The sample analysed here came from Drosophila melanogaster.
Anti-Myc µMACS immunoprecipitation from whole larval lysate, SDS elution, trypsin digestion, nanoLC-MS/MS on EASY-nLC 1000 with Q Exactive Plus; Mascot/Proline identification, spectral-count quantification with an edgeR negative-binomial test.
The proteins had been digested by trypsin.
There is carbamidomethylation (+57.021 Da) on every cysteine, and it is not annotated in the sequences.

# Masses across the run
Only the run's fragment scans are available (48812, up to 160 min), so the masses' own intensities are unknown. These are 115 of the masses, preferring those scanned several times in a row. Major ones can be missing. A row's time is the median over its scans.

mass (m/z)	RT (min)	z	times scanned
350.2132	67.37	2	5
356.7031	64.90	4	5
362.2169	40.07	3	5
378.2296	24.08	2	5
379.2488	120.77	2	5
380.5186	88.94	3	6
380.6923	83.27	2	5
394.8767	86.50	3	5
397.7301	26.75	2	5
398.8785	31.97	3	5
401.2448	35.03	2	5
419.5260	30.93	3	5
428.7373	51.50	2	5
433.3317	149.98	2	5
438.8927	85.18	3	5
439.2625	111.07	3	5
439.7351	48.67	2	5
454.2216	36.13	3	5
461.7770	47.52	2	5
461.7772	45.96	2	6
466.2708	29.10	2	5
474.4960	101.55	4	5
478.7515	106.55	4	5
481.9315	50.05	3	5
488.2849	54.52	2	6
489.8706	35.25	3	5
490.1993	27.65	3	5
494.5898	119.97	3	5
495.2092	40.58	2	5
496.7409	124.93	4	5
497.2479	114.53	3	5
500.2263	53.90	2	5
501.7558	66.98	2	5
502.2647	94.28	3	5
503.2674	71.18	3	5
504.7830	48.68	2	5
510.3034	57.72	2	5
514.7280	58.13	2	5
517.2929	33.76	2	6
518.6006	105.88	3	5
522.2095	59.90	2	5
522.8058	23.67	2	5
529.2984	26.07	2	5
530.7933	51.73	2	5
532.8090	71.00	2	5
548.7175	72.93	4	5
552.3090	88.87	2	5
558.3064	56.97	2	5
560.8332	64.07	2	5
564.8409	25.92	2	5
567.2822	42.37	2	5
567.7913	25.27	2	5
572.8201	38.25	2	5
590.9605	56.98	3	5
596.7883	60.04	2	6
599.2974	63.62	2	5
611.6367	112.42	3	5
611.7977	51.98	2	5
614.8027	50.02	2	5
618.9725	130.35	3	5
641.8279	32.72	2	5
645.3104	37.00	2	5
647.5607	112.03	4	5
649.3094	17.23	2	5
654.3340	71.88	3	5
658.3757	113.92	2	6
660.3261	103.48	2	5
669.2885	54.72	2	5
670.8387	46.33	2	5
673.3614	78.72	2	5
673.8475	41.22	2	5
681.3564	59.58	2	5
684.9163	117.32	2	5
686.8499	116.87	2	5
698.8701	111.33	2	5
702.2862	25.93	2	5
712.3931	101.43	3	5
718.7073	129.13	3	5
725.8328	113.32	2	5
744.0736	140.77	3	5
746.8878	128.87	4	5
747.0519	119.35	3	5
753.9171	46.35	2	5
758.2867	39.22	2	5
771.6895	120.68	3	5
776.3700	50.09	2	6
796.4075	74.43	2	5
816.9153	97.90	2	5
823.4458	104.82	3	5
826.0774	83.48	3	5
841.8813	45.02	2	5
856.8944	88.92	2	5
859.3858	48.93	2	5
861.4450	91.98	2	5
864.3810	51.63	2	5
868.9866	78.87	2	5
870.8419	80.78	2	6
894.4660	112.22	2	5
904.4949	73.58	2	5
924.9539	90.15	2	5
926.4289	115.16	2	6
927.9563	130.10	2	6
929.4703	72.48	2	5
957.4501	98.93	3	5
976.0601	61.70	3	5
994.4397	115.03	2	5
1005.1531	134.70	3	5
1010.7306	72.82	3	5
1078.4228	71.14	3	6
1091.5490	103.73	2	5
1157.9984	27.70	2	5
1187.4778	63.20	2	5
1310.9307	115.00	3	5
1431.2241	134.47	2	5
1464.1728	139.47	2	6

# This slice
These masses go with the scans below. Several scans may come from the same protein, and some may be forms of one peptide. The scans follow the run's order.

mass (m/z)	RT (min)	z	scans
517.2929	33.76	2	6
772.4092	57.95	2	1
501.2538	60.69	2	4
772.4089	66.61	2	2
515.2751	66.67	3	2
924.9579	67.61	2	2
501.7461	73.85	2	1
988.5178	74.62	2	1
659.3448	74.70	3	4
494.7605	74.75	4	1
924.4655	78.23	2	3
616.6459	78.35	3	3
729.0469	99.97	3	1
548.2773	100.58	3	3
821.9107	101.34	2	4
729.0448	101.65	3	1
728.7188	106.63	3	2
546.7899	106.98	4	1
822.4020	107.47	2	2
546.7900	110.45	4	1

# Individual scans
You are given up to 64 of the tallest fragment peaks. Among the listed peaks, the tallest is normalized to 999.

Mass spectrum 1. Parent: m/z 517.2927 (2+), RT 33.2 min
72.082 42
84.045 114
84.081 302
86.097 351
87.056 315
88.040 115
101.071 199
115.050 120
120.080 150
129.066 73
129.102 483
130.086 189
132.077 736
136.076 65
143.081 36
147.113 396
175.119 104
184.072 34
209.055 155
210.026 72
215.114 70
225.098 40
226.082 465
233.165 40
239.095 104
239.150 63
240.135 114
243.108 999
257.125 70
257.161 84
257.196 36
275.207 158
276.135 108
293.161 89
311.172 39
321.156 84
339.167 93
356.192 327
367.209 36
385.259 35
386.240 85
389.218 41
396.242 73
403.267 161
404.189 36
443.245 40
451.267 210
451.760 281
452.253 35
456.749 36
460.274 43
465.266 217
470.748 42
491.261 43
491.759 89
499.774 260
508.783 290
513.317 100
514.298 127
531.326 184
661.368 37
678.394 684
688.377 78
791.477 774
Likeliest peptide: NQLFQQKK, probability 99%
From: Myosin heavy chain, muscle (Mhc, P05661)
Explained peaks:
72.082 42 ?
84.045 114 immonium Q-NH3
84.081 302 immonium K-NH3
86.097 351 immonium L/I
87.056 315 a1
88.040 115 ?
101.071 199 immonium Q
115.050 120 ?
120.080 150 immonium F
129.066 73 ?
129.102 483 y1-H2O
130.086 189 y1-NH3
132.077 736 ?
136.076 65 ?
143.081 36 ?
147.113 396 y1
175.119 104 ?
184.072 34 ?
209.055 155 ?
210.026 72 ?
215.114 70 a2
225.098 40 b2-H2O
226.082 465 b2-NH3
233.165 40 ?
239.095 104 ?
239.150 63 ?
240.135 114 ?
243.108 999 b2
257.125 70 int(QQ)
257.161 84 int(QK)
257.196 36 y2-H2O
275.207 158 y2
276.135 108 int(FQ)
293.161 89 ?
311.172 39 ?
321.156 84 ?
339.167 93 b3-NH3
356.192 327 b3
367.209 36 ?
385.259 35 ?
386.240 85 y3-NH3
389.218 41 int(QLF)
396.242 73 y6 2+
403.267 161 y3
404.189 36 ?
443.245 40 ?
451.267 210 ?
451.760 281 y7-NH3 2+
452.253 35 ?
456.749 36 ?
460.274 43 y7 2+
465.266 217 ?
470.748 42 ?
491.261 43 ?
491.759 89 ?
499.774 260 ?
508.783 290 p-NH3 2+
513.317 100 y4-H2O
514.298 127 y4-NH3
531.326 184 y4
661.368 37 y5-NH3
678.394 684 y5
688.377 78 ?
791.477 774 y6

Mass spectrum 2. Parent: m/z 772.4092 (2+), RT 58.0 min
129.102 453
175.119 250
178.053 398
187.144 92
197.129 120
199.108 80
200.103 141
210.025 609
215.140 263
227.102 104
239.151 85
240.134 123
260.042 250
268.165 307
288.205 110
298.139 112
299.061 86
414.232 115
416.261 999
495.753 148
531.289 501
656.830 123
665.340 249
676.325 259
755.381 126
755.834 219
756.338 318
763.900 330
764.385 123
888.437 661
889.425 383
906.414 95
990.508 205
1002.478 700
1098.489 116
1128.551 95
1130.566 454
Likeliest peptide: LTAQKNDLEN[Deamidated]QLR, probability 99%
From: Myosin heavy chain, muscle (Mhc, P05661)
Explained peaks:
129.102 453 ?
175.119 250 y1
178.053 398 ?
187.144 92 a2
197.129 120 b2-H2O
199.108 80 ?
200.103 141 int(AQ)
210.025 609 ?
215.140 263 b2
227.102 104 ?
239.151 85 ?
240.134 123 ?
260.042 250 ?
268.165 307 b3-H2O
288.205 110 y2
298.139 112 ?
299.061 86 ?
414.232 115 b4
416.261 999 y3
495.753 148 ?
531.289 501 y4
656.830 123 y11-NH3 2+
665.340 249 y11 2+
676.325 259 ?
755.381 126 ?
755.834 219 ?
756.338 318 ?
763.900 330 p-NH3 2+
764.385 123 ?
888.437 661 y7
889.425 383 ?
906.414 95 ?
990.508 205 ?
1002.478 700 y8
1098.489 116 ?
1128.551 95 b10
1130.566 454 y9

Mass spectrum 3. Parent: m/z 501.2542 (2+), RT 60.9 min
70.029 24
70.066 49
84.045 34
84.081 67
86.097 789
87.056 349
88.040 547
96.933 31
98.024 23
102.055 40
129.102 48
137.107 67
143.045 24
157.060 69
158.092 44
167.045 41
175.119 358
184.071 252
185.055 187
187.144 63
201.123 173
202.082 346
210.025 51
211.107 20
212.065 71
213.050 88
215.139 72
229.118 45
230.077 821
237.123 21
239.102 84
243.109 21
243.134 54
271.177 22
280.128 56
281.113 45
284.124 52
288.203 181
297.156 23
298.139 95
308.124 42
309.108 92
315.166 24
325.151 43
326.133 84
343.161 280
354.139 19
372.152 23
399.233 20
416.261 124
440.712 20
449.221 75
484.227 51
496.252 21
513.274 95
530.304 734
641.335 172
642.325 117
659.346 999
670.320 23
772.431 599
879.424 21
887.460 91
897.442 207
Compared with scan 2, the neutral mass is about 542.31 Da lighter. The peaks in common include that scan's y1, y2 and y3.
Likeliest peptide: NDLENQLR, probability 99%
From: Myosin heavy chain, muscle (Mhc, P05661)
Explained peaks:
70.029 24 ?
70.066 49 ?
84.045 34 immonium E-H2O
84.081 67 ?
86.097 789 immonium L/I
87.056 349 a1
88.040 547 immonium D
96.933 31 ?
98.024 23 ?
102.055 40 immonium E
129.102 48 ?
137.107 67 ?
143.045 24 ?
157.060 69 ?
158.092 44 y1-NH3
167.045 41 ?
175.119 358 y1
184.071 252 ?
185.055 187 ?
187.144 63 ?
201.123 173 int(DL-CO)
202.082 346 a2
210.025 51 ?
211.107 20 ?
212.065 71 b2-H2O
213.050 88 b2-NH3
215.139 72 int(LE-CO)
229.118 45 int(DL)
230.077 821 b2
237.123 21 ?
239.102 84 ?
243.109 21 int(NQ)
243.134 54 int(LE)
271.177 22 y2-NH3
280.128 56 ?
281.113 45 ?
284.124 52 ?
288.203 181 y2
297.156 23 ?
298.139 95 ?
308.124 42 ?
309.108 92 ?
315.166 24 a3
325.151 43 b3-H2O
326.133 84 b3-NH3
343.161 280 b3
354.139 19 int(ENQ-H2O)
372.152 23 int(ENQ)
399.233 20 y3-NH3
416.261 124 y3
440.712 20 ?
449.221 75 ?
484.227 51 ?
496.252 21 ?
513.274 95 y4-NH3
530.304 734 y4
641.335 172 y5-H2O
642.325 117 y5-NH3
659.346 999 y5
670.320 23 ?
772.431 599 y6
879.424 21 ?
887.460 91 y7
897.442 207 ?

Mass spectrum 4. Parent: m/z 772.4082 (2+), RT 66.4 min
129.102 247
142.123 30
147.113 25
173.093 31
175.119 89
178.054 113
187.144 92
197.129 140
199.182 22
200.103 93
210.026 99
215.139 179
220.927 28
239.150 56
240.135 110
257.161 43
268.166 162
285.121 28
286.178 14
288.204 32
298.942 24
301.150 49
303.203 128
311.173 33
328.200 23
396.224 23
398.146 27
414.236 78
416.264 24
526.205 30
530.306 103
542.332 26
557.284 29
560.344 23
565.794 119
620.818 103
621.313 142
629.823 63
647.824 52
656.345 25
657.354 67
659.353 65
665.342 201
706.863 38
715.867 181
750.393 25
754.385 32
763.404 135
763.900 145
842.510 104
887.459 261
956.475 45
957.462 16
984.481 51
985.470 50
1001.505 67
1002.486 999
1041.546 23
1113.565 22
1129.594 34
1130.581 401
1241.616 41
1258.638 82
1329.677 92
The same precursor as scan 2, but 8 min later. A modification may sit on another residue here, which would move the fragments between the two sites. Recurring here: that scan's b2, b4, y1, y2, y3, y8, y9 and y11 2+.
Likeliest peptide: LTAQKN[Deamidated]DLENQLR, probability 99%
From: Myosin heavy chain, muscle (Mhc, P05661)
Explained peaks:
129.102 247 ?
142.123 30 ?
147.113 25 ?
173.093 31 int(TA)
175.119 89 y1
178.054 113 ?
187.144 92 a2
197.129 140 b2-H2O
199.182 22 ?
200.103 93 int(AQ)
210.026 99 ?
215.139 179 b2
220.927 28 ?
239.150 56 ?
240.135 110 ?
257.161 43 int(QK)
268.166 162 b3-H2O
285.121 28 ?
286.178 14 b3
288.204 32 y2
298.942 24 ?
301.150 49 int(TAQ)
303.203 128 ?
311.173 33 ?
328.200 23 int(AQK)
396.224 23 b4-H2O
398.146 27 ?
414.236 78 b4
416.264 24 y3
526.205 30 ?
530.306 103 y4
542.332 26 b5
557.284 29 y9-NH3 2+
560.344 23 ?
565.794 119 y9 2+
620.818 103 y10-H2O 2+
621.313 142 y10-NH3 2+
629.823 63 y10 2+
647.824 52 ?
656.345 25 ?
657.354 67 b6
659.353 65 y5
665.342 201 y11 2+
706.863 38 y12-H2O 2+
715.867 181 y12 2+
750.393 25 ?
754.385 32 ?
763.404 135 p-H2O 2+
763.900 145 p-NH3 2+
842.510 104 ?
887.459 261 y7
956.475 45 ?
957.462 16 ?
984.481 51 y8-H2O
985.470 50 ?
1001.505 67 ?
1002.486 999 y8
1041.546 23 ?
1113.565 22 ?
1129.594 34 ?
1130.581 401 y9
1241.616 41 y10-NH3
1258.638 82 y10
1329.677 92 y11

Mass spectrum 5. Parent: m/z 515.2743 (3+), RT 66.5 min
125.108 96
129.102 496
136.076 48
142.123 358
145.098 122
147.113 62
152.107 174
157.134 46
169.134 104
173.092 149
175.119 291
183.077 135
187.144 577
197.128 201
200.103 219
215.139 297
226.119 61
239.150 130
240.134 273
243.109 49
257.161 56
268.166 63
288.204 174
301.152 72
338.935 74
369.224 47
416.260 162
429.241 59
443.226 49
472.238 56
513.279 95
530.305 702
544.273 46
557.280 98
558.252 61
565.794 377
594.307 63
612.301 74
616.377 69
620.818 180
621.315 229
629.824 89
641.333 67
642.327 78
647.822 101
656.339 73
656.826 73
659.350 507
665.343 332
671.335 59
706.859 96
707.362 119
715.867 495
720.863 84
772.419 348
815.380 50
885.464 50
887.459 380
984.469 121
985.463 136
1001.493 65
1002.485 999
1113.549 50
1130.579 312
Same neutral mass as scan 4, at another charge and at about the same time. The peaks in common include scan 4's y5, y7, y8, y9, y9 2+, y10 2+, y11 2+ and y12 2+.
Likeliest peptide: LTAQKN[Deamidated]DLENQLR, probability 99%
From: Myosin heavy chain, muscle (Mhc, P05661)
Explained peaks:
125.108 96 ?
129.102 496 ?
136.076 48 ?
142.123 358 ?
145.098 122 int(TA-CO)
147.113 62 ?
152.107 174 ?
157.134 46 ?
169.134 104 ?
173.092 149 int(TA)
175.119 291 y1
183.077 135 ?
187.144 577 a2
197.128 201 b2-H2O
200.103 219 int(AQ)
215.139 297 b2
226.119 61 ?
239.150 130 ?
240.134 273 ?
243.109 49 int(NQ)
257.161 56 int(QK)
268.166 63 b3-H2O
288.204 174 y2
301.152 72 int(TAQ)
338.935 74 ?
369.224 47 ?
416.260 162 y3
429.241 59 ?
443.226 49 int(AQKN[Deamidated])
472.238 56 int(KN[Deamidated]DL)
513.279 95 y4-NH3
530.305 702 y4
544.273 46 ?
557.280 98 y9-NH3 2+
558.252 61 ?
565.794 377 y9 2+
594.307 63 ?
612.301 74 ?
616.377 69 ?
620.818 180 y10-H2O 2+
621.315 229 y10-NH3 2+
629.824 89 y10 2+
641.333 67 y5-H2O
642.327 78 y5-NH3
647.822 101 ?
656.339 73 y11-H2O 2+
656.826 73 y11-NH3 2+
659.350 507 y5
665.343 332 y11 2+
671.335 59 ?
706.859 96 y12-H2O 2+
707.362 119 y12-H2O 2+ isotope
715.867 495 y12 2+
720.863 84 ?
772.419 348 ?
815.380 50 ?
885.464 50 b8
887.459 380 y7
984.469 121 y8-H2O
985.463 136 y8-NH3
1001.493 65 ?
1002.485 999 y8
1113.549 50 y9-NH3
1130.579 312 y9

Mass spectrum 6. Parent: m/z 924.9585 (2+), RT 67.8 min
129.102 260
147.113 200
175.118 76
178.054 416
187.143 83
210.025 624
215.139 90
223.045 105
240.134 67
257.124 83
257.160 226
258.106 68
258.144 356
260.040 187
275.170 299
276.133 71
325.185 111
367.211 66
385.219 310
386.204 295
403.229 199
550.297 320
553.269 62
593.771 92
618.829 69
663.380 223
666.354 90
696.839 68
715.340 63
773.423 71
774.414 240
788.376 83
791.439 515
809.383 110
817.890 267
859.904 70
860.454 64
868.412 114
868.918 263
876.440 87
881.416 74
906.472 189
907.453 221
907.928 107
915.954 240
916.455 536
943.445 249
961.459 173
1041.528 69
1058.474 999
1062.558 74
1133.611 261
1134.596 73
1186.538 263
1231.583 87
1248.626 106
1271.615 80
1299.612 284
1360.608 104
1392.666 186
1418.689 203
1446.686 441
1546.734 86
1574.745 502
Likeliest peptide: LTQEEDARN[Deamidated]QLFQQK, probability 99%
From: Myosin heavy chain, muscle (Mhc, P05661)
Explained peaks:
129.102 260 y1-H2O
147.113 200 y1
175.118 76 ?
178.054 416 ?
187.143 83 a2
210.025 624 ?
215.139 90 b2
223.045 105 ?
240.134 67 ?
257.124 83 int(QQ)
257.160 226 y2-H2O
258.106 68 int(QE)
258.144 356 y2-NH3
260.040 187 ?
275.170 299 y2
276.133 71 int(FQ)
325.185 111 b3-H2O
367.211 66 ?
385.219 310 y3-H2O
386.204 295 y3-NH3
403.229 199 y3
550.297 320 y4
553.269 62 ?
593.771 92 b10 2+
618.829 69 ?
663.380 223 y5
666.354 90 ?
696.839 68 ?
715.340 63 b12-NH3 2+
773.423 71 ?
774.414 240 y6-NH3
788.376 83 ?
791.439 515 y6
809.383 110 y13-NH3 2+
817.890 267 y13 2+
859.904 70 y14-NH3 2+
860.454 64 ?
868.412 114 y14 2+
868.918 263 ?
876.440 87 ?
881.416 74 ?
906.472 189 y7
907.453 221 ?
907.928 107 ?
915.954 240 p-H2O 2+
916.455 536 ?
943.445 249 b8
961.459 173 ?
1041.528 69 ?
1058.474 999 b9
1062.558 74 y8
1133.611 261 y9
1134.596 73 ?
1186.538 263 b10
1231.583 87 ?
1248.626 106 y10
1271.615 80 a11
1299.612 284 b11
1360.608 104 ?
1392.666 186 ?
1418.689 203 a12
1446.686 441 b12
1546.734 86 ?
1574.745 502 b13

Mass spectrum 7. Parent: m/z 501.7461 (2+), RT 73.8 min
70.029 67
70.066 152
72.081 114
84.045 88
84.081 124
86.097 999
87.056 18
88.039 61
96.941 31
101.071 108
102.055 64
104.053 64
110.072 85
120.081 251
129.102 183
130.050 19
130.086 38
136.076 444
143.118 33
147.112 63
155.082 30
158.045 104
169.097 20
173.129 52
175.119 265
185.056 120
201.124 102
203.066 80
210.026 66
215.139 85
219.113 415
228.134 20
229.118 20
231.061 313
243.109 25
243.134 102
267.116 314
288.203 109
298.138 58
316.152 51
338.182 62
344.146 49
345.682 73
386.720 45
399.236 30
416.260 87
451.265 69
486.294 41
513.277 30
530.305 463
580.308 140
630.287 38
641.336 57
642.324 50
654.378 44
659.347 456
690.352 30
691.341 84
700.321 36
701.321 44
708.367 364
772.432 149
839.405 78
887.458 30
Against scan 3, this peptide measures about 0.98 Da heavier. The peaks in common include that scan's y1, y2, y3, y4, y5, y6 and y7. Shifted by that mass: scan 3's b2 to 231.06, b3 to 344.15.
Likeliest peptide: N[Deamidated]DLENQLR, probability 99%
From: Myosin heavy chain, muscle (Mhc, P05661)
Explained peaks:
70.029 67 ?
70.066 152 ?
72.081 114 ?
84.045 88 immonium E-H2O
84.081 124 ?
86.097 999 immonium L/I
87.056 18 immonium N
88.039 61 a1
96.941 31 ?
101.071 108 immonium Q
102.055 64 immonium E
104.053 64 ?
110.072 85 ?
120.081 251 ?
129.102 183 ?
130.050 19 ?
130.086 38 ?
136.076 444 ?
143.118 33 ?
147.112 63 ?
155.082 30 ?
158.045 104 ?
169.097 20 ?
173.129 52 ?
175.119 265 y1
185.056 120 ?
201.124 102 int(DL-CO)
203.066 80 a2
210.026 66 ?
215.139 85 int(LE-CO)
219.113 415 ?
228.134 20 ?
229.118 20 int(DL)
231.061 313 b2
243.109 25 int(NQ)
243.134 102 int(LE)
267.116 314 ?
288.203 109 y2
298.138 58 ?
316.152 51 a3
338.182 62 ?
344.146 49 b3
345.682 73 ?
386.720 45 y6 2+
399.236 30 y3-NH3
416.260 87 y3
451.265 69 ?
486.294 41 ?
513.277 30 y4-NH3
530.305 463 y4
580.308 140 ?
630.287 38 ?
641.336 57 y5-H2O
642.324 50 y5-NH3
654.378 44 ?
659.347 456 y5
690.352 30 ?
691.341 84 ?
700.321 36 ?
701.321 44 ?
708.367 364 ?
772.432 149 y6
839.405 78 ?
887.458 30 y7

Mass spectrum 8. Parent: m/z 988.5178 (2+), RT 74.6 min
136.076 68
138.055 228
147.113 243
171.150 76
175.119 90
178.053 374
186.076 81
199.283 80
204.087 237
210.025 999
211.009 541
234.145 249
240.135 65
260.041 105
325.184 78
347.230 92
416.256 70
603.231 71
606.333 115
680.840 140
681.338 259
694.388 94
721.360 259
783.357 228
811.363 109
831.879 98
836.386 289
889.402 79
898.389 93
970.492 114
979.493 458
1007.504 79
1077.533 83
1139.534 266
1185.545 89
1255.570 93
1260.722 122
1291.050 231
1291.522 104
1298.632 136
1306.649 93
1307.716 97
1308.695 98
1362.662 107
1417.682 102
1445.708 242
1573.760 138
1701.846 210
Compared with scan 1, the neutral mass is about 942.45 Da heavier. Shared peaks include scan 1's y1. Moved by the same mass: scan 1's b2 to 1185.55 (b10 here), b3 to 1298.63 (b11 here).
Likeliest peptide: LTQEEDARNQLFQQKK, probability 90%
From: Myosin heavy chain, muscle (Mhc, P05661)
Explained peaks:
136.076 68 ?
138.055 228 ?
147.113 243 y1
171.150 76 ?
175.119 90 ?
178.053 374 ?
186.076 81 ?
199.283 80 ?
204.087 237 ?
210.025 999 ?
211.009 541 ?
234.145 249 ?
240.135 65 ?
260.041 105 ?
325.184 78 b3-H2O
347.230 92 ?
416.256 70 ?
603.231 71 ?
606.333 115 ?
680.840 140 ?
681.338 259 ?
694.388 94 ?
721.360 259 ?
783.357 228 ?
811.363 109 ?
831.879 98 ?
836.386 289 ?
889.402 79 ?
898.389 93 ?
970.492 114 ?
979.493 458 p-H2O 2+
1007.504 79 ?
1077.533 83 ?
1139.534 266 ?
1185.545 89 b10
1255.570 93 ?
1260.722 122 y10
1291.050 231 ?
1291.522 104 ?
1298.632 136 b11
1306.649 93 ?
1307.716 97 ?
1308.695 98 ?
1362.662 107 ?
1417.682 102 ?
1445.708 242 b12
1573.760 138 b13
1701.846 210 b14

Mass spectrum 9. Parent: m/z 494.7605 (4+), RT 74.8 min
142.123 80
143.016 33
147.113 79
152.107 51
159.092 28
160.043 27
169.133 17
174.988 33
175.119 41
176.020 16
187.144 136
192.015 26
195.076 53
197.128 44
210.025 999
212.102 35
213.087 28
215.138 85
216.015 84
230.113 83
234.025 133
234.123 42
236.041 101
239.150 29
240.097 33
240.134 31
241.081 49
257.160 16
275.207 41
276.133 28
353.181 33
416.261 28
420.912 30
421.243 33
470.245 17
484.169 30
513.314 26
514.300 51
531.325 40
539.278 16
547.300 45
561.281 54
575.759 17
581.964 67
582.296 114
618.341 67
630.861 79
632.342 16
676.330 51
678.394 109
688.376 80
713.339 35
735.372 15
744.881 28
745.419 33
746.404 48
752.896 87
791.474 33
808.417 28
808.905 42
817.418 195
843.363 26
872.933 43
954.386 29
Compared with scan 1, the neutral mass is about 942.44 Da heavier. Shared peaks include that scan's y1, y2, y4, y5 and y6.
Likeliest peptide: LTQEEDARNQLFQQKK, probability 99%
From: Myosin heavy chain, muscle (Mhc, P05661)
Explained peaks:
142.123 80 ?
143.016 33 ?
147.113 79 y1
152.107 51 ?
159.092 28 ?
160.043 27 ?
169.133 17 ?
174.988 33 ?
175.119 41 ?
176.020 16 ?
187.144 136 a2
192.015 26 ?
195.076 53 ?
197.128 44 b2-H2O
210.025 999 ?
212.102 35 ?
213.087 28 ?
215.138 85 b2
216.015 84 ?
230.113 83 ?
234.025 133 ?
234.123 42 ?
236.041 101 ?
239.150 29 ?
240.097 33 ?
240.134 31 ?
241.081 49 ?
257.160 16 ?
275.207 41 y2
276.133 28 ?
353.181 33 ?
416.261 28 ?
420.912 30 y10 3+
421.243 33 y10 3+ isotope
470.245 17 int(ARNQ)
484.169 30 ?
513.314 26 y4-H2O
514.300 51 y4-NH3
531.325 40 y4
539.278 16 ?
547.300 45 ?
561.281 54 ?
575.759 17 ?
581.964 67 ?
582.296 114 ?
618.341 67 ?
630.861 79 y10 2+
632.342 16 ?
676.330 51 ?
678.394 109 y5
688.376 80 y11 2+
713.339 35 ?
735.372 15 ?
744.881 28 ?
745.419 33 ?
746.404 48 ?
752.896 87 y12 2+
791.474 33 y6
808.417 28 y13-H2O 2+
808.905 42 y13-NH3 2+
817.418 195 y13 2+
843.363 26 ?
872.933 43 y14-NH3 2+
954.386 29 ?

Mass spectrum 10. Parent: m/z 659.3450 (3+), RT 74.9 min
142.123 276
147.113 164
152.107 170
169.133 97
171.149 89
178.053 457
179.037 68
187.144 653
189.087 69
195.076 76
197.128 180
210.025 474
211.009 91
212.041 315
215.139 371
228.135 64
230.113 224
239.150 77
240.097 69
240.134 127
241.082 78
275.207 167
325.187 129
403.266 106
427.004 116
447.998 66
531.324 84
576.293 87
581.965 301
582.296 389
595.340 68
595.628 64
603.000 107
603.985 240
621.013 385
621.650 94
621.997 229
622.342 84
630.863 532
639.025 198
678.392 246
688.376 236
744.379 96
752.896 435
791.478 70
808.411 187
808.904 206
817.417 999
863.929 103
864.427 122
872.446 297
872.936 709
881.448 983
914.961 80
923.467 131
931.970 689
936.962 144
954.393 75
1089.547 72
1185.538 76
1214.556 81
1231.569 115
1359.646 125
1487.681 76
Same neutral mass as scan 9, at another charge and at about the same time. Shared peaks include scan 9's y2, y4, y5, y6, y10 2+, y11 2+, y12 2+ and y13 2+.
Likeliest peptide: LTQEEDARNQLFQQKK, probability 99%
From: Myosin heavy chain, muscle (Mhc, P05661)
Explained peaks:
142.123 276 ?
147.113 164 y1
152.107 170 ?
169.133 97 ?
171.149 89 ?
178.053 457 ?
179.037 68 ?
187.144 653 a2
189.087 69 ?
195.076 76 ?
197.128 180 b2-H2O
210.025 474 ?
211.009 91 ?
212.041 315 ?
215.139 371 b2
228.135 64 ?
230.113 224 int(TQ)
239.150 77 ?
240.097 69 ?
240.134 127 ?
241.082 78 ?
275.207 167 y2
325.187 129 b3-H2O
403.266 106 y3
427.004 116 ?
447.998 66 ?
531.324 84 y4
576.293 87 ?
581.965 301 ?
582.296 389 ?
595.340 68 y9 2+
595.628 64 ?
603.000 107 ?
603.985 240 ?
621.013 385 ?
621.650 94 y15 3+
621.997 229 ?
622.342 84 ?
630.863 532 y10 2+
639.025 198 ?
678.392 246 y5
688.376 236 y11 2+
744.379 96 y12-NH3 2+
752.896 435 y12 2+
791.478 70 y6
808.411 187 y13-H2O 2+
808.904 206 y13-NH3 2+
817.417 999 y13 2+
863.929 103 ?
864.427 122 ?
872.446 297 y14-H2O 2+
872.936 709 y14-NH3 2+
881.448 983 y14 2+
914.961 80 ?
923.467 131 ?
931.970 689 y15 2+
936.962 144 ?
954.393 75 ?
1089.547 72 ?
1185.538 76 b10
1214.556 81 ?
1231.569 115 ?
1359.646 125 ?
1487.681 76 ?

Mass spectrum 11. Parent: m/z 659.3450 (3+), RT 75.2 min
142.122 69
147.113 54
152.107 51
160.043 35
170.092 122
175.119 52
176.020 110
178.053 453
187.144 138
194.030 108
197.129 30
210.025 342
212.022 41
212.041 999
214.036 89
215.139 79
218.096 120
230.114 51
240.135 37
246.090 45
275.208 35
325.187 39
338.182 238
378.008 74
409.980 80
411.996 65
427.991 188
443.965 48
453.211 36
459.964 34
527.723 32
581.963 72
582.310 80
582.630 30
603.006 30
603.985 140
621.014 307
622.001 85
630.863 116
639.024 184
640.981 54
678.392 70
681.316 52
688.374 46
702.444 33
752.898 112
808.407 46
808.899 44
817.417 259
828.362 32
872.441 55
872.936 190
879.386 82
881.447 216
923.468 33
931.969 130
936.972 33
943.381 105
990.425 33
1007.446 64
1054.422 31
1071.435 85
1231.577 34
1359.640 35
The same precursor as scan 10 and at about the same time. Shared peaks include scan 10's y2, y5, y10 2+, y11 2+, y12 2+, y13 2+, y14 2+ and y15 2+.
Likeliest peptide: LTQEEDARNQLFQQKK, probability 99%
From: Myosin heavy chain, muscle (Mhc, P05661)
Explained peaks:
142.122 69 ?
147.113 54 y1
152.107 51 ?
160.043 35 ?
170.092 122 ?
175.119 52 ?
176.020 110 ?
178.053 453 ?
187.144 138 a2
194.030 108 ?
197.129 30 b2-H2O
210.025 342 ?
212.022 41 ?
212.041 999 ?
214.036 89 ?
215.139 79 b2
218.096 120 ?
230.114 51 ?
240.135 37 ?
246.090 45 ?
275.208 35 y2
325.187 39 b3-H2O
338.182 238 ?
378.008 74 ?
409.980 80 ?
411.996 65 ?
427.991 188 ?
443.965 48 ?
453.211 36 ?
459.964 34 ?
527.723 32 ?
581.963 72 ?
582.310 80 ?
582.630 30 ?
603.006 30 ?
603.985 140 ?
621.014 307 ?
622.001 85 ?
630.863 116 y10 2+
639.024 184 ?
640.981 54 ?
678.392 70 y5
681.316 52 ?
688.374 46 y11 2+
702.444 33 ?
752.898 112 y12 2+
808.407 46 y13-H2O 2+
808.899 44 y13-NH3 2+
817.417 259 y13 2+
828.362 32 ?
872.441 55 y14-H2O 2+
872.936 190 y14-NH3 2+
879.386 82 ?
881.447 216 y14 2+
923.468 33 ?
931.969 130 y15 2+
936.972 33 ?
943.381 105 ?
990.425 33 ?
1007.446 64 ?
1054.422 31 ?
1071.435 85 ?
1231.577 34 ?
1359.640 35 ?

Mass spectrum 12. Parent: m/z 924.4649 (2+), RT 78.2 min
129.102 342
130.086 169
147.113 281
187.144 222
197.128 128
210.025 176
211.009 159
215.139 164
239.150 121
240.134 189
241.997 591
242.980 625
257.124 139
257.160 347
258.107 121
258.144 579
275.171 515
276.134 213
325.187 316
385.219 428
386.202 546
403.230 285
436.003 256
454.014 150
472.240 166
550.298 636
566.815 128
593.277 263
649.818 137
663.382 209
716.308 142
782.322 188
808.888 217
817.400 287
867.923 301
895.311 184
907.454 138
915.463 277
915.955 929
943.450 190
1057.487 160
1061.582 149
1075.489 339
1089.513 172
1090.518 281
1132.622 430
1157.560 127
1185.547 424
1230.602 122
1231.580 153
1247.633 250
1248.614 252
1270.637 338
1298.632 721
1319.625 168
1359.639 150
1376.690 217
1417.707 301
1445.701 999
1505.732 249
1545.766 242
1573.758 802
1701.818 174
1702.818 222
Against scan 6, the neutral mass is about 0.99 Da lighter. Shared peaks include that scan's b2, b8, y1, y2, y3, y4 and y5. Moved by the same mass, divided by the ion's charge: that scan's b9 to 1057.49, b10 to 1185.55, b10 2+ to 593.28, b11 to 1298.63, b12 to 1445.70.
Likeliest peptide: LTQEEDARNQLFQQK, probability 99%
From: Myosin heavy chain, muscle (Mhc, P05661)
Explained peaks:
129.102 342 y1-H2O
130.086 169 y1-NH3
147.113 281 y1
187.144 222 a2
197.128 128 b2-H2O
210.025 176 ?
211.009 159 ?
215.139 164 b2
239.150 121 ?
240.134 189 ?
241.997 591 ?
242.980 625 ?
257.124 139 int(QQ)
257.160 347 y2-H2O
258.107 121 int(QE)
258.144 579 y2-NH3
275.171 515 y2
276.134 213 int(FQ)
325.187 316 b3-H2O
385.219 428 y3-H2O
386.202 546 y3-NH3
403.230 285 y3
436.003 256 ?
454.014 150 ?
472.240 166 b4
550.298 636 y4
566.815 128 y9 2+
593.277 263 b10 2+
649.818 137 b11 2+
663.382 209 y5
716.308 142 b6
782.322 188 ?
808.888 217 y13-NH3 2+
817.400 287 y13 2+
867.923 301 y14 2+
895.311 184 ?
907.454 138 ?
915.463 277 p-H2O 2+
915.955 929 p-NH3 2+
943.450 190 b8
1057.487 160 b9
1061.582 149 y8
1075.489 339 ?
1089.513 172 ?
1090.518 281 ?
1132.622 430 y9
1157.560 127 a10
1185.547 424 b10
1230.602 122 ?
1231.580 153 ?
1247.633 250 ?
1248.614 252 ?
1270.637 338 a11
1298.632 721 b11
1319.625 168 ?
1359.639 150 ?
1376.690 217 y11
1417.707 301 a12
1445.701 999 b12
1505.732 249 y12
1545.766 242 a13
1573.758 802 b13
1701.818 174 b14
1702.818 222 b14 isotope

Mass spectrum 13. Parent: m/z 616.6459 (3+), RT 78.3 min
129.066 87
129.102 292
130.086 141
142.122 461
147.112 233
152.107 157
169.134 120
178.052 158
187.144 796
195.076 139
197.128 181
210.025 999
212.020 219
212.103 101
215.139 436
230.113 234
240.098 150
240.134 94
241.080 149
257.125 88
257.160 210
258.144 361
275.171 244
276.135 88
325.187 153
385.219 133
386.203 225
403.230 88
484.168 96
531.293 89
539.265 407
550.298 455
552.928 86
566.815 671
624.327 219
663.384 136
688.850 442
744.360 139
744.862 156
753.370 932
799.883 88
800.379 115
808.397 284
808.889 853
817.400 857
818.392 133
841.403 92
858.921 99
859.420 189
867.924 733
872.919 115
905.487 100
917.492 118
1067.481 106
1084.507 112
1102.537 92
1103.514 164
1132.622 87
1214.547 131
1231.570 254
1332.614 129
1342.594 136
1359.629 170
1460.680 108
The same neutral mass as scan 12, at another charge and at about the same time. Shared peaks include that scan's y2, y3, y4, y5, y9, y9 2+, y13 2+ and y14 2+.
Likeliest peptide: LTQEEDARNQLFQQK, probability 99%
From: Myosin heavy chain, muscle (Mhc, P05661)
Explained peaks:
129.066 87 ?
129.102 292 y1-H2O
130.086 141 y1-NH3
142.122 461 ?
147.112 233 y1
152.107 157 ?
169.134 120 ?
178.052 158 ?
187.144 796 a2
195.076 139 ?
197.128 181 b2-H2O
210.025 999 ?
212.020 219 ?
212.103 101 int(TQ-H2O)
215.139 436 b2
230.113 234 int(TQ)
240.098 150 ?
240.134 94 ?
241.080 149 ?
257.125 88 int(QQ)
257.160 210 y2-H2O
258.144 361 y2-NH3
275.171 244 y2
276.135 88 int(FQ)
325.187 153 b3-H2O
385.219 133 y3-H2O
386.203 225 y3-NH3
403.230 88 y3
484.168 96 ?
531.293 89 y8 2+
539.265 407 ?
550.298 455 y4
552.928 86 ?
566.815 671 y9 2+
624.327 219 y10 2+
663.384 136 y5
688.850 442 y11 2+
744.360 139 y12-H2O 2+
744.862 156 y12-NH3 2+
753.370 932 y12 2+
799.883 88 ?
800.379 115 ?
808.397 284 y13-H2O 2+
808.889 853 y13-NH3 2+
817.400 857 y13 2+
818.392 133 ?
841.403 92 ?
858.921 99 y14-H2O 2+
859.420 189 y14-H2O 2+ isotope
867.924 733 y14 2+
872.919 115 ?
905.487 100 y7
917.492 118 ?
1067.481 106 ?
1084.507 112 ?
1102.537 92 ?
1103.514 164 ?
1132.622 87 y9
1214.547 131 ?
1231.570 254 ?
1332.614 129 ?
1342.594 136 ?
1359.629 170 ?
1460.680 108 ?

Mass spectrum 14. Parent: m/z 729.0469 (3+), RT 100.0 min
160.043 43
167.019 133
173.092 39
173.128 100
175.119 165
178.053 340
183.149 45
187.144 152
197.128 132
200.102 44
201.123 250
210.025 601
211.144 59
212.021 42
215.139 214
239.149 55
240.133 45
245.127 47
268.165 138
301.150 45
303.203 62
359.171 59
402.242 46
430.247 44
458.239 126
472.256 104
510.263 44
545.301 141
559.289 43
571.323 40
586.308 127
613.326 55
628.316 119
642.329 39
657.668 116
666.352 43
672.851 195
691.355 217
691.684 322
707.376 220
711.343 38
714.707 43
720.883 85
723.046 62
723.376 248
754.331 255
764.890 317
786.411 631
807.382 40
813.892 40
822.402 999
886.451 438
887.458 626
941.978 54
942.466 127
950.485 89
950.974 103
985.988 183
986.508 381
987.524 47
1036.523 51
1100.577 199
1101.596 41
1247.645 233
Relative to scan 4, the neutral mass is about 641.32 Da heavier. Recurring here: that scan's b2 and y1. Moved by the same mass, divided by the ion's charge: scan 4's y9 2+ to 886.45 (y14 2+ here), y10 2+ to 950.49 (y15 2+ here), y12 2+ to 1036.52 (y17 2+ here).
Likeliest peptide: LTAQKN[Deamidated]DLENQLRDIQER, probability 99%
From: Myosin heavy chain, muscle (Mhc, P05661)
Explained peaks:
160.043 43 ?
167.019 133 ?
173.092 39 ?
173.128 100 ?
175.119 165 y1
178.053 340 ?
183.149 45 ?
187.144 152 a2
197.128 132 b2-H2O
200.102 44 ?
201.123 250 ?
210.025 601 ?
211.144 59 ?
212.021 42 ?
215.139 214 b2
239.149 55 ?
240.133 45 ?
245.127 47 ?
268.165 138 b3-H2O
301.150 45 int(TAQ)
303.203 62 ?
359.171 59 ?
402.242 46 ?
430.247 44 ?
458.239 126 ?
472.256 104 ?
510.263 44 ?
545.301 141 y4
559.289 43 ?
571.323 40 ?
586.308 127 y9 2+
613.326 55 ?
628.316 119 ?
642.329 39 ?
657.668 116 y16 3+
666.352 43 ?
672.851 195 ?
691.355 217 y17 3+
691.684 322 y17 3+ isotope
707.376 220 y11 2+
711.343 38 ?
714.707 43 ?
720.883 85 ?
723.046 62 p-H2O 3+
723.376 248 p-NH3 3+
754.331 255 ?
764.890 317 y12 2+
786.411 631 ?
807.382 40 ?
813.892 40 y13-NH3 2+
822.402 999 y13 2+
886.451 438 y14 2+
887.458 626 ?
941.978 54 ?
942.466 127 ?
950.485 89 y15 2+
950.974 103 ?
985.988 183 ?
986.508 381 ?
987.524 47 ?
1036.523 51 y17 2+
1100.577 199 ?
1101.596 41 ?
1247.645 233 ?

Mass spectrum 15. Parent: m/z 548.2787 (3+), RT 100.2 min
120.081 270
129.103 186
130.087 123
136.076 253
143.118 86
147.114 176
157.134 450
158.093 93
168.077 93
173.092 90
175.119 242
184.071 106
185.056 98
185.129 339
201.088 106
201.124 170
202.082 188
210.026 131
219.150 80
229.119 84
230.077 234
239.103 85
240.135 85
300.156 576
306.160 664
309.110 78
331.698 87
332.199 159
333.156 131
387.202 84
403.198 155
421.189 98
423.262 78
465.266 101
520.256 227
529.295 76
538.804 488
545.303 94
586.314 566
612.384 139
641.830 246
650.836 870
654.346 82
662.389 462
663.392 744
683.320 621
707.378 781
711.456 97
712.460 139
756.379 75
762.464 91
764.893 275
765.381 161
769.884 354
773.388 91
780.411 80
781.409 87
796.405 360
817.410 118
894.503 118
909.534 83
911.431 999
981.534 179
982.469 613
Relative to scan 14, this peptide measures about 542.30 Da lighter. Shared peaks include scan 14's y1, y4, y9 2+, y11 2+ and y12 2+.
Likeliest peptide: NDLENQLRDIQER, probability 99%
From: Myosin heavy chain, muscle (Mhc, P05661)
Explained peaks:
120.081 270 ?
129.103 186 ?
130.087 123 ?
136.076 253 ?
143.118 86 ?
147.114 176 ?
157.134 450 ?
158.093 93 y1-NH3
168.077 93 ?
173.092 90 ?
175.119 242 y1
184.071 106 ?
185.056 98 ?
185.129 339 ?
201.088 106 ?
201.124 170 ?
202.082 188 a2
210.026 131 ?
219.150 80 ?
229.119 84 ?
230.077 234 b2
239.103 85 ?
240.135 85 ?
300.156 576 ?
306.160 664 ?
309.110 78 ?
331.698 87 ?
332.199 159 ?
333.156 131 ?
387.202 84 ?
403.198 155 ?
421.189 98 ?
423.262 78 ?
465.266 101 y7 2+
520.256 227 ?
529.295 76 y8 2+
538.804 488 ?
545.303 94 y4
586.314 566 y9 2+
612.384 139 ?
641.830 246 y10-H2O 2+
650.836 870 y10 2+
654.346 82 ?
662.389 462 ?
663.392 744 ?
683.320 621 ?
707.378 781 y11 2+
711.456 97 ?
712.460 139 ?
756.379 75 y12-NH3 2+
762.464 91 ?
764.893 275 y12 2+
765.381 161 ?
769.884 354 ?
773.388 91 ?
780.411 80 ?
781.409 87 ?
796.405 360 ?
817.410 118 ?
894.503 118 ?
909.534 83 ?
911.431 999 ?
981.534 179 ?
982.469 613 ?

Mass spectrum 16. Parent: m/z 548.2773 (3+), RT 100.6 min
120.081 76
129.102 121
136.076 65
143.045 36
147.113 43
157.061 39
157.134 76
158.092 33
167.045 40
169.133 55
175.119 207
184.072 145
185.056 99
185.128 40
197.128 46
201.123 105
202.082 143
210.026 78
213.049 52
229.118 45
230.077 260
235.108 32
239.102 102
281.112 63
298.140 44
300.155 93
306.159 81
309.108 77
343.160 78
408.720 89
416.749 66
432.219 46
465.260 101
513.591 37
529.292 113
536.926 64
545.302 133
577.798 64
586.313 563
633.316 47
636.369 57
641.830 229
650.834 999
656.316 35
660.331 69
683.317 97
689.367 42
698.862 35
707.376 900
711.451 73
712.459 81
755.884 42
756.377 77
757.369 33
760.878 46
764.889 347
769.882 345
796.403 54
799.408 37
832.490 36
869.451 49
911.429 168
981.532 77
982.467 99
The same precursor as scan 15 and at about the same time. The peaks in common include that scan's y1, y4, y7 2+, y8 2+, y9 2+, y10 2+, y11 2+ and y12 2+.
Likeliest peptide: NDLENQLRDIQER, probability 99%
From: Myosin heavy chain, muscle (Mhc, P05661)
Explained peaks:
120.081 76 ?
129.102 121 ?
136.076 65 ?
143.045 36 ?
147.113 43 ?
157.061 39 ?
157.134 76 ?
158.092 33 y1-NH3
167.045 40 ?
169.133 55 ?
175.119 207 y1
184.072 145 ?
185.056 99 ?
185.128 40 ?
197.128 46 ?
201.123 105 int(DL-CO)
202.082 143 a2
210.026 78 ?
213.049 52 b2-NH3
229.118 45 int(DL)
230.077 260 b2
235.108 32 ?
239.102 102 ?
281.112 63 ?
298.140 44 ?
300.155 93 ?
306.159 81 ?
309.108 77 ?
343.160 78 b3
408.720 89 y6 2+
416.749 66 ?
432.219 46 y3
465.260 101 y7 2+
513.591 37 ?
529.292 113 y8 2+
536.926 64 ?
545.302 133 y4
577.798 64 y9-NH3 2+
586.313 563 y9 2+
633.316 47 ?
636.369 57 ?
641.830 229 y10-H2O 2+
650.834 999 y10 2+
656.316 35 ?
660.331 69 y5
683.317 97 ?
689.367 42 ?
698.862 35 y11-NH3 2+
707.376 900 y11 2+
711.451 73 ?
712.459 81 ?
755.884 42 y12-H2O 2+
756.377 77 y12-NH3 2+
757.369 33 ?
760.878 46 ?
764.889 347 y12 2+
769.882 345 ?
796.403 54 ?
799.408 37 y6-NH3
832.490 36 ?
869.451 49 ?
911.429 168 ?
981.532 77 ?
982.467 99 ?

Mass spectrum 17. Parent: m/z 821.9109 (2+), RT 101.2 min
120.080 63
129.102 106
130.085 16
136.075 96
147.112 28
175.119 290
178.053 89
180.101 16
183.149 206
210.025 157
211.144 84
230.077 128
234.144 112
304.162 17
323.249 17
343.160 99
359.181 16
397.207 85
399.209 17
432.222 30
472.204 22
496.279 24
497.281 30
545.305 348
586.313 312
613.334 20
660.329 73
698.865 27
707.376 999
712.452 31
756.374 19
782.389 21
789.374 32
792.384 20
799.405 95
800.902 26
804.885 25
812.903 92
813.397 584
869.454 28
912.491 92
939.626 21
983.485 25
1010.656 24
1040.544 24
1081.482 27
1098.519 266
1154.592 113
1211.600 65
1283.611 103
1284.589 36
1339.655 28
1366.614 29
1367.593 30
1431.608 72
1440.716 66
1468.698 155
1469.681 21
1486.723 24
The same neutral mass as scan 16, at another charge. Shared peaks include scan 16's b2, b3, y1, y3, y4, y5, y9 2+ and y11 2+.
Likeliest peptide: NDLENQLRDIQER, probability 99%
From: Myosin heavy chain, muscle (Mhc, P05661)
Explained peaks:
120.080 63 ?
129.102 106 ?
130.085 16 ?
136.075 96 ?
147.112 28 ?
175.119 290 y1
178.053 89 ?
180.101 16 ?
183.149 206 ?
210.025 157 ?
211.144 84 ?
230.077 128 b2
234.144 112 ?
304.162 17 y2
323.249 17 ?
343.160 99 b3
359.181 16 ?
397.207 85 ?
399.209 17 ?
432.222 30 y3
472.204 22 b4
496.279 24 ?
497.281 30 ?
545.305 348 y4
586.313 312 y9 2+
613.334 20 ?
660.329 73 y5
698.865 27 y11-NH3 2+
707.376 999 y11 2+
712.452 31 ?
756.374 19 y12-NH3 2+
782.389 21 ?
789.374 32 ?
792.384 20 ?
799.405 95 y6-NH3
800.902 26 ?
804.885 25 ?
812.903 92 p-H2O 2+
813.397 584 p-NH3 2+
869.454 28 ?
912.491 92 y7-NH3
939.626 21 ?
983.485 25 b8
1010.656 24 ?
1040.544 24 y8-NH3
1081.482 27 b9-NH3
1098.519 266 b9
1154.592 113 y9-NH3
1211.600 65 b10
1283.611 103 ?
1284.589 36 ?
1339.655 28 b11
1366.614 29 ?
1367.593 30 ?
1431.608 72 ?
1440.716 66 a12
1468.698 155 b12
1469.681 21 ?
1486.723 24 ?

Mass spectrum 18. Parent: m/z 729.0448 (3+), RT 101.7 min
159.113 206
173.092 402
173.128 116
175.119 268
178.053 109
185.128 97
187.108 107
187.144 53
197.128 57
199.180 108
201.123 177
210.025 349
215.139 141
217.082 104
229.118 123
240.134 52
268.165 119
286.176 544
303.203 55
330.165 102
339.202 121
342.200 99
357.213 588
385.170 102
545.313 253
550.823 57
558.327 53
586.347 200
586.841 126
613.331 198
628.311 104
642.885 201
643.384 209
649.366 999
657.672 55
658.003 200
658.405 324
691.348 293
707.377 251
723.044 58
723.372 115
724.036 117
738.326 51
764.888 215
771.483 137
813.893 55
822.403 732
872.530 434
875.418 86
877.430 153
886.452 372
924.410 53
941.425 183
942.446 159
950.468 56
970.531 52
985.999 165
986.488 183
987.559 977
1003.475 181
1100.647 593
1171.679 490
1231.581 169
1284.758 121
The same precursor as scan 14, but 2 min later. Shared peaks include that scan's b2, y1, y11 2+, y12 2+, y13 2+, y14 2+, y16 3+ and y17 3+.
Likeliest peptide: LTAQKN[Deamidated]DLENQLRDIQER, probability 90%
From: Myosin heavy chain, muscle (Mhc, P05661)
Explained peaks:
159.113 206 ?
173.092 402 ?
173.128 116 ?
175.119 268 y1
178.053 109 ?
185.128 97 ?
187.108 107 ?
187.144 53 a2
197.128 57 b2-H2O
199.180 108 ?
201.123 177 ?
210.025 349 ?
215.139 141 b2
217.082 104 ?
229.118 123 ?
240.134 52 ?
268.165 119 b3-H2O
286.176 544 b3
303.203 55 ?
330.165 102 ?
339.202 121 ?
342.200 99 ?
357.213 588 ?
385.170 102 ?
545.313 253 ?
550.823 57 ?
558.327 53 ?
586.347 200 ?
586.841 126 ?
613.331 198 ?
628.311 104 ?
642.885 201 ?
643.384 209 ?
649.366 999 ?
657.672 55 y16 3+
658.003 200 ?
658.405 324 ?
691.348 293 y17 3+
707.377 251 y11 2+
723.044 58 p-H2O 3+
723.372 115 p-NH3 3+
724.036 117 ?
738.326 51 ?
764.888 215 y12 2+
771.483 137 ?
813.893 55 y13-NH3 2+
822.403 732 y13 2+
872.530 434 ?
875.418 86 ?
877.430 153 ?
886.452 372 y14 2+
924.410 53 ?
941.425 183 ?
942.446 159 ?
950.468 56 ?
970.531 52 ?
985.999 165 y16 2+
986.488 183 ?
987.559 977 ?
1003.475 181 ?
1100.647 593 ?
1171.679 490 ?
1231.581 169 ?
1284.758 121 ?

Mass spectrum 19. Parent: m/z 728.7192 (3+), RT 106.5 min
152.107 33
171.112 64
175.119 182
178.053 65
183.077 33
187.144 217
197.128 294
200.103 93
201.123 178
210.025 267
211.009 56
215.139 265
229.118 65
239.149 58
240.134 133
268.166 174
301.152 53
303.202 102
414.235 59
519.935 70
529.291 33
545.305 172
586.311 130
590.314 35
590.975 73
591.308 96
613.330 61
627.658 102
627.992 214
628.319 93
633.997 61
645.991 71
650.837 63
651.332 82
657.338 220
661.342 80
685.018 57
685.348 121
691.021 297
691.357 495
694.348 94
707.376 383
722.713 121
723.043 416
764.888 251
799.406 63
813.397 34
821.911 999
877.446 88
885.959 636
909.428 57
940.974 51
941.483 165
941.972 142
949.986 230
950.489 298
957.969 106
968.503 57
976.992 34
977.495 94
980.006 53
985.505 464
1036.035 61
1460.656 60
Relative to scan 18, the neutral mass is about 0.98 Da lighter. Shared peaks include that scan's b2, y1, y11 2+ and y12 2+. Moved by the same mass, divided by the ion's charge: that scan's y13 2+ to 821.91, y14 2+ to 885.96, y16 2+ to 985.51, y16 3+ to 657.34, y17 3+ to 691.02.
Likeliest peptide: LTAQKNDLENQLRDIQER, probability 99%
From: Myosin heavy chain, muscle (Mhc, P05661)
Explained peaks:
152.107 33 ?
171.112 64 ?
175.119 182 y1
178.053 65 ?
183.077 33 ?
187.144 217 a2
197.128 294 b2-H2O
200.103 93 int(AQ)
201.123 178 int(DL-CO)
210.025 267 ?
211.009 56 ?
215.139 265 b2
229.118 65 int(DL)
239.149 58 ?
240.134 133 ?
268.166 174 b3-H2O
301.152 53 int(TAQ)
303.202 102 ?
414.235 59 b4
519.935 70 ?
529.291 33 y8 2+
545.305 172 y4
586.311 130 y9 2+
590.314 35 ?
590.975 73 ?
591.308 96 ?
613.330 61 ?
627.658 102 ?
627.992 214 ?
628.319 93 b11 2+
633.997 61 ?
645.991 71 ?
650.837 63 y10 2+
651.332 82 y10 2+ isotope
657.338 220 y16 3+
661.342 80 ?
685.018 57 ?
685.348 121 ?
691.021 297 y17 3+
691.357 495 y17 3+ isotope
694.348 94 ?
707.376 383 y11 2+
722.713 121 p-H2O 3+
723.043 416 p-NH3 3+
764.888 251 y12 2+
799.406 63 y6-NH3
813.397 34 y13-NH3 2+
821.911 999 y13 2+
877.446 88 y14-NH3 2+
885.959 636 y14 2+
909.428 57 ?
940.974 51 y15-H2O 2+
941.483 165 y15-NH3 2+
941.972 142 ?
949.986 230 y15 2+
950.489 298 y15 2+ isotope
957.969 106 ?
968.503 57 ?
976.992 34 y16-NH3 2+
977.495 94 ?
980.006 53 ?
985.505 464 y16 2+
1036.035 61 y17 2+
1460.656 60 ?

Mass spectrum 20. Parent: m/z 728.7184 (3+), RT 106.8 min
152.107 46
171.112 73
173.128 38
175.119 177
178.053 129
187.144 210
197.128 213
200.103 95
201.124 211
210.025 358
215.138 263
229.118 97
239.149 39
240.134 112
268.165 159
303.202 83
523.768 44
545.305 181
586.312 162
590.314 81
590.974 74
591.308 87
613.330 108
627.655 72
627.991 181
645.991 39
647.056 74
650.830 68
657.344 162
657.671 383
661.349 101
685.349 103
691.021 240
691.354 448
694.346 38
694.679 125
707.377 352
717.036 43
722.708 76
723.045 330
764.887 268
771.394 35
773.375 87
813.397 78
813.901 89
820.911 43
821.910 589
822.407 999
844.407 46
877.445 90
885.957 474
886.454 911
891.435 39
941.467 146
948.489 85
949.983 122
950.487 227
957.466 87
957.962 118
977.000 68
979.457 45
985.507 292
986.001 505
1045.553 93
Same precursor as scan 19 and at about the same time. Recurring here: scan 19's y10 2+, y11 2+, y12 2+, y13 2+, y14 2+, y15 2+, y16 2+ and y17 3+.
Likeliest peptide: LTAQKNDLENQLRDIQER, probability 99%
From: Myosin heavy chain, muscle (Mhc, P05661)
Explained peaks:
152.107 46 ?
171.112 73 ?
173.128 38 ?
175.119 177 y1
178.053 129 ?
187.144 210 a2
197.128 213 b2-H2O
200.103 95 ?
201.124 211 ?
210.025 358 ?
215.138 263 b2
229.118 97 ?
239.149 39 ?
240.134 112 ?
268.165 159 b3-H2O
303.202 83 ?
523.768 44 ?
545.305 181 y4
586.312 162 y9 2+
590.314 81 ?
590.974 74 ?
591.308 87 ?
613.330 108 ?
627.655 72 ?
627.991 181 ?
645.991 39 ?
647.056 74 ?
650.830 68 y10 2+
657.344 162 ?
657.671 383 ?
661.349 101 ?
685.349 103 ?
691.021 240 y17 3+
691.354 448 y17 3+ isotope
694.346 38 ?
694.679 125 ?
707.377 352 y11 2+
717.036 43 ?
722.708 76 p-H2O 3+
723.045 330 p-NH3 3+
764.887 268 y12 2+
771.394 35 b7
773.375 87 ?
813.397 78 y13-NH3 2+
813.901 89 y13-NH3 2+ isotope
820.911 43 ?
821.910 589 y13 2+
822.407 999 y13 2+ isotope
844.407 46 ?
877.445 90 y14-NH3 2+
885.957 474 y14 2+
886.454 911 y14 2+ isotope
891.435 39 ?
941.467 146 y15-NH3 2+
948.489 85 ?
949.983 122 y15 2+
950.487 227 y15 2+ isotope
957.466 87 ?
957.962 118 ?
977.000 68 y16-NH3 2+
979.457 45 ?
985.507 292 y16 2+
986.001 505 y16 2+ isotope
1045.553 93 ?

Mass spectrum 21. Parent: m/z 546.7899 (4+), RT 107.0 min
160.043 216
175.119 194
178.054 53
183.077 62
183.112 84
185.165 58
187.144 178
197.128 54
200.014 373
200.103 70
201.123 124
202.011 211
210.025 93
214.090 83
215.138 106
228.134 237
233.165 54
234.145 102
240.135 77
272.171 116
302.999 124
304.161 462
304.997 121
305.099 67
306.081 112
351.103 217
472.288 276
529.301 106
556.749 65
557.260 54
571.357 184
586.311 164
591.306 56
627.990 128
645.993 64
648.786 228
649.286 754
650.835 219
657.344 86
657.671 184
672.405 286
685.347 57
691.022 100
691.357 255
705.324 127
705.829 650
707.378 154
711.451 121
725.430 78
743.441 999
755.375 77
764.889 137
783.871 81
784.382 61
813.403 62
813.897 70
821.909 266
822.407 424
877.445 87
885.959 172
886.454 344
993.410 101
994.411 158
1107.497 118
The same neutral mass as scan 20, in a different charge state and at about the same time. The peaks in common include scan 20's y1, y9 2+, y10 2+, y11 2+, y12 2+, y13 2+, y14 2+ and y17 3+.
Likeliest peptide: LTAQKNDLENQLRDIQER, probability 99%
From: Myosin heavy chain, muscle (Mhc, P05661)
Explained peaks:
160.043 216 ?
175.119 194 y1
178.054 53 ?
183.077 62 ?
183.112 84 ?
185.165 58 ?
187.144 178 a2
197.128 54 b2-H2O
200.014 373 ?
200.103 70 ?
201.123 124 ?
202.011 211 ?
210.025 93 ?
214.090 83 ?
215.138 106 b2
228.134 237 ?
233.165 54 ?
234.145 102 ?
240.135 77 ?
272.171 116 ?
302.999 124 ?
304.161 462 y2
304.997 121 ?
305.099 67 ?
306.081 112 ?
351.103 217 ?
472.288 276 ?
529.301 106 ?
556.749 65 ?
557.260 54 ?
571.357 184 ?
586.311 164 y9 2+
591.306 56 ?
627.990 128 ?
645.993 64 ?
648.786 228 ?
649.286 754 ?
650.835 219 y10 2+
657.344 86 y16 3+
657.671 184 ?
672.405 286 ?
685.347 57 ?
691.022 100 y17 3+
691.357 255 ?
705.324 127 ?
705.829 650 ?
707.378 154 y11 2+
711.451 121 ?
725.430 78 ?
743.441 999 ?
755.375 77 ?
764.889 137 y12 2+
783.871 81 ?
784.382 61 ?
813.403 62 y13-NH3 2+
813.897 70 ?
821.909 266 y13 2+
822.407 424 y13 2+ isotope
877.445 87 y14-NH3 2+
885.959 172 y14 2+
886.454 344 y14 2+ isotope
993.410 101 ?
994.411 158 ?
1107.497 118 ?

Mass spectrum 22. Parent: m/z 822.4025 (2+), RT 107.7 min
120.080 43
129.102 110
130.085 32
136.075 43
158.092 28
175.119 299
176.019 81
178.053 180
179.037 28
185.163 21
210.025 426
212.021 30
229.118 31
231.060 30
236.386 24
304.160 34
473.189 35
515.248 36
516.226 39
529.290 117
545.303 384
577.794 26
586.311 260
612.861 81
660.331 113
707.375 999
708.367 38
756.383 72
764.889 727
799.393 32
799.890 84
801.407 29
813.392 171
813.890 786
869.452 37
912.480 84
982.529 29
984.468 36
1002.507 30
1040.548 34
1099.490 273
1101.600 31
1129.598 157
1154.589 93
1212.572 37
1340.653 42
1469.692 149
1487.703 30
Compared with scan 15, this peptide measures about 0.98 Da heavier. Shared peaks include that scan's y1, y4, y8 2+, y9 2+, y11 2+ and y12 2+. Moved by the same mass: that scan's b2 to 231.06.
Likeliest peptide: N[Deamidated]DLENQLRDIQER, probability 99%
From: Myosin heavy chain, muscle (Mhc, P05661)
Explained peaks:
120.080 43 ?
129.102 110 ?
130.085 32 ?
136.075 43 ?
158.092 28 y1-NH3
175.119 299 y1
176.019 81 ?
178.053 180 ?
179.037 28 ?
185.163 21 ?
210.025 426 ?
212.021 30 ?
229.118 31 int(DL)
231.060 30 b2
236.386 24 ?
304.160 34 y2
473.189 35 b4
515.248 36 ?
516.226 39 ?
529.290 117 y8 2+
545.303 384 y4
577.794 26 y9-NH3 2+
586.311 260 y9 2+
612.861 81 ?
660.331 113 y5
707.375 999 y11 2+
708.367 38 ?
756.383 72 y12-NH3 2+
764.889 727 y12 2+
799.393 32 y6-NH3
799.890 84 ?
801.407 29 ?
813.392 171 p-H2O 2+
813.890 786 p-NH3 2+
869.452 37 ?
912.480 84 y7-NH3
982.529 29 ?
984.468 36 b8
1002.507 30 ?
1040.548 34 y8-NH3
1099.490 273 b9
1101.600 31 ?
1129.598 157 ?
1154.589 93 y9-NH3
1212.572 37 b10
1340.653 42 b11
1469.692 149 b12
1487.703 30 ?

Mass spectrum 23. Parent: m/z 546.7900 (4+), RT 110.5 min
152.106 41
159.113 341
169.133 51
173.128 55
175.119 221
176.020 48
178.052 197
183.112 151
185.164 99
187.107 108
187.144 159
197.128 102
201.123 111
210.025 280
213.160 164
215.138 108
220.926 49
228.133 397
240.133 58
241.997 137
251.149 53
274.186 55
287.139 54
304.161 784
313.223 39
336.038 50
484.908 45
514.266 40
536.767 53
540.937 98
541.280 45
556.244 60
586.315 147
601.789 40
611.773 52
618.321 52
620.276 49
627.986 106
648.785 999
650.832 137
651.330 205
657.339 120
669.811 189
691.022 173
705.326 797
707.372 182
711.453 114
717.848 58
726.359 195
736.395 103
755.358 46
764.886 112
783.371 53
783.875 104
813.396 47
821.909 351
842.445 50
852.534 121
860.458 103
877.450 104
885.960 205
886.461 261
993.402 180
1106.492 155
Same precursor as scan 21, but 3 min later. Recurring here: that scan's y9 2+, y10 2+, y11 2+, y12 2+, y13 2+, y14 2+, y16 3+ and y17 3+.
Likeliest peptide: LTAQKNDLENQLRDIQER, probability 99%
From: Myosin heavy chain, muscle (Mhc, P05661)
Explained peaks:
152.106 41 ?
159.113 341 ?
169.133 51 ?
173.128 55 ?
175.119 221 y1
176.020 48 ?
178.052 197 ?
183.112 151 ?
185.164 99 ?
187.107 108 ?
187.144 159 a2
197.128 102 b2-H2O
201.123 111 ?
210.025 280 ?
213.160 164 ?
215.138 108 b2
220.926 49 ?
228.133 397 ?
240.133 58 ?
241.997 137 ?
251.149 53 ?
274.186 55 ?
287.139 54 y2-NH3
304.161 784 y2
313.223 39 ?
336.038 50 ?
484.908 45 ?
514.266 40 ?
536.767 53 ?
540.937 98 ?
541.280 45 ?
556.244 60 ?
586.315 147 y9 2+
601.789 40 ?
611.773 52 ?
618.321 52 ?
620.276 49 ?
627.986 106 ?
648.785 999 ?
650.832 137 y10 2+
651.330 205 y10 2+ isotope
657.339 120 y16 3+
669.811 189 ?
691.022 173 y17 3+
705.326 797 ?
707.372 182 y11 2+
711.453 114 ?
717.848 58 ?
726.359 195 ?
736.395 103 ?
755.358 46 ?
764.886 112 y12 2+
783.371 53 ?
783.875 104 ?
813.396 47 y13-NH3 2+
821.909 351 y13 2+
842.445 50 ?
852.534 121 ?
860.458 103 ?
877.450 104 y14-NH3 2+
885.960 205 y14 2+
886.461 261 y14 2+ isotope
993.402 180 ?
1106.492 155 ?

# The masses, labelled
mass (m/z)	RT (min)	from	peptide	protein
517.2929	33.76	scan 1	NQLFQQKK	Mhc
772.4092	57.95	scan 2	LTAQKNDLEN[Deamidated]QLR	Mhc
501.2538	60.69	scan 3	NDLENQLR	Mhc
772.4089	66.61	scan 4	LTAQKN[Deamidated]DLENQLR	Mhc
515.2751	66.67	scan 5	LTAQKN[Deamidated]DLENQLR	Mhc
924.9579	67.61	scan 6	LTQEEDARN[Deamidated]QLFQQK	Mhc
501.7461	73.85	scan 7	N[Deamidated]DLENQLR	Mhc
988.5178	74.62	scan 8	LTQEEDARNQLFQQKK	Mhc
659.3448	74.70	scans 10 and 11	LTQEEDARNQLFQQKK	Mhc
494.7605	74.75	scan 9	LTQEEDARNQLFQQKK	Mhc
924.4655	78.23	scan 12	LTQEEDARNQLFQQK	Mhc
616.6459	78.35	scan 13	LTQEEDARNQLFQQK	Mhc
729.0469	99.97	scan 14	LTAQKN[Deamidated]DLENQLRDIQER	Mhc
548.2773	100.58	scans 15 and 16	NDLENQLRDIQER	Mhc
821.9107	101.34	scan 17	NDLENQLRDIQER	Mhc
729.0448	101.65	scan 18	LTAQKN[Deamidated]DLENQLRDIQER	Mhc
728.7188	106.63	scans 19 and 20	LTAQKNDLENQLRDIQER	Mhc
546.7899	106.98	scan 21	LTAQKNDLENQLRDIQER	Mhc
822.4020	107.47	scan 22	N[Deamidated]DLENQLRDIQER	Mhc
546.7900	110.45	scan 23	LTAQKNDLENQLRDIQER	Mhc

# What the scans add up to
- Scans 1, 2, 3, 4, 5, 6, 7, 8, 9, 10, 11, 12, 13, 14, 15, 16, 17, 18, 19, 20, 21, 22 and 23: 7 peptides of Myosin heavy chain, muscle (Mhc, P05661). These scans cover residues 907-940 of its 1962 residues.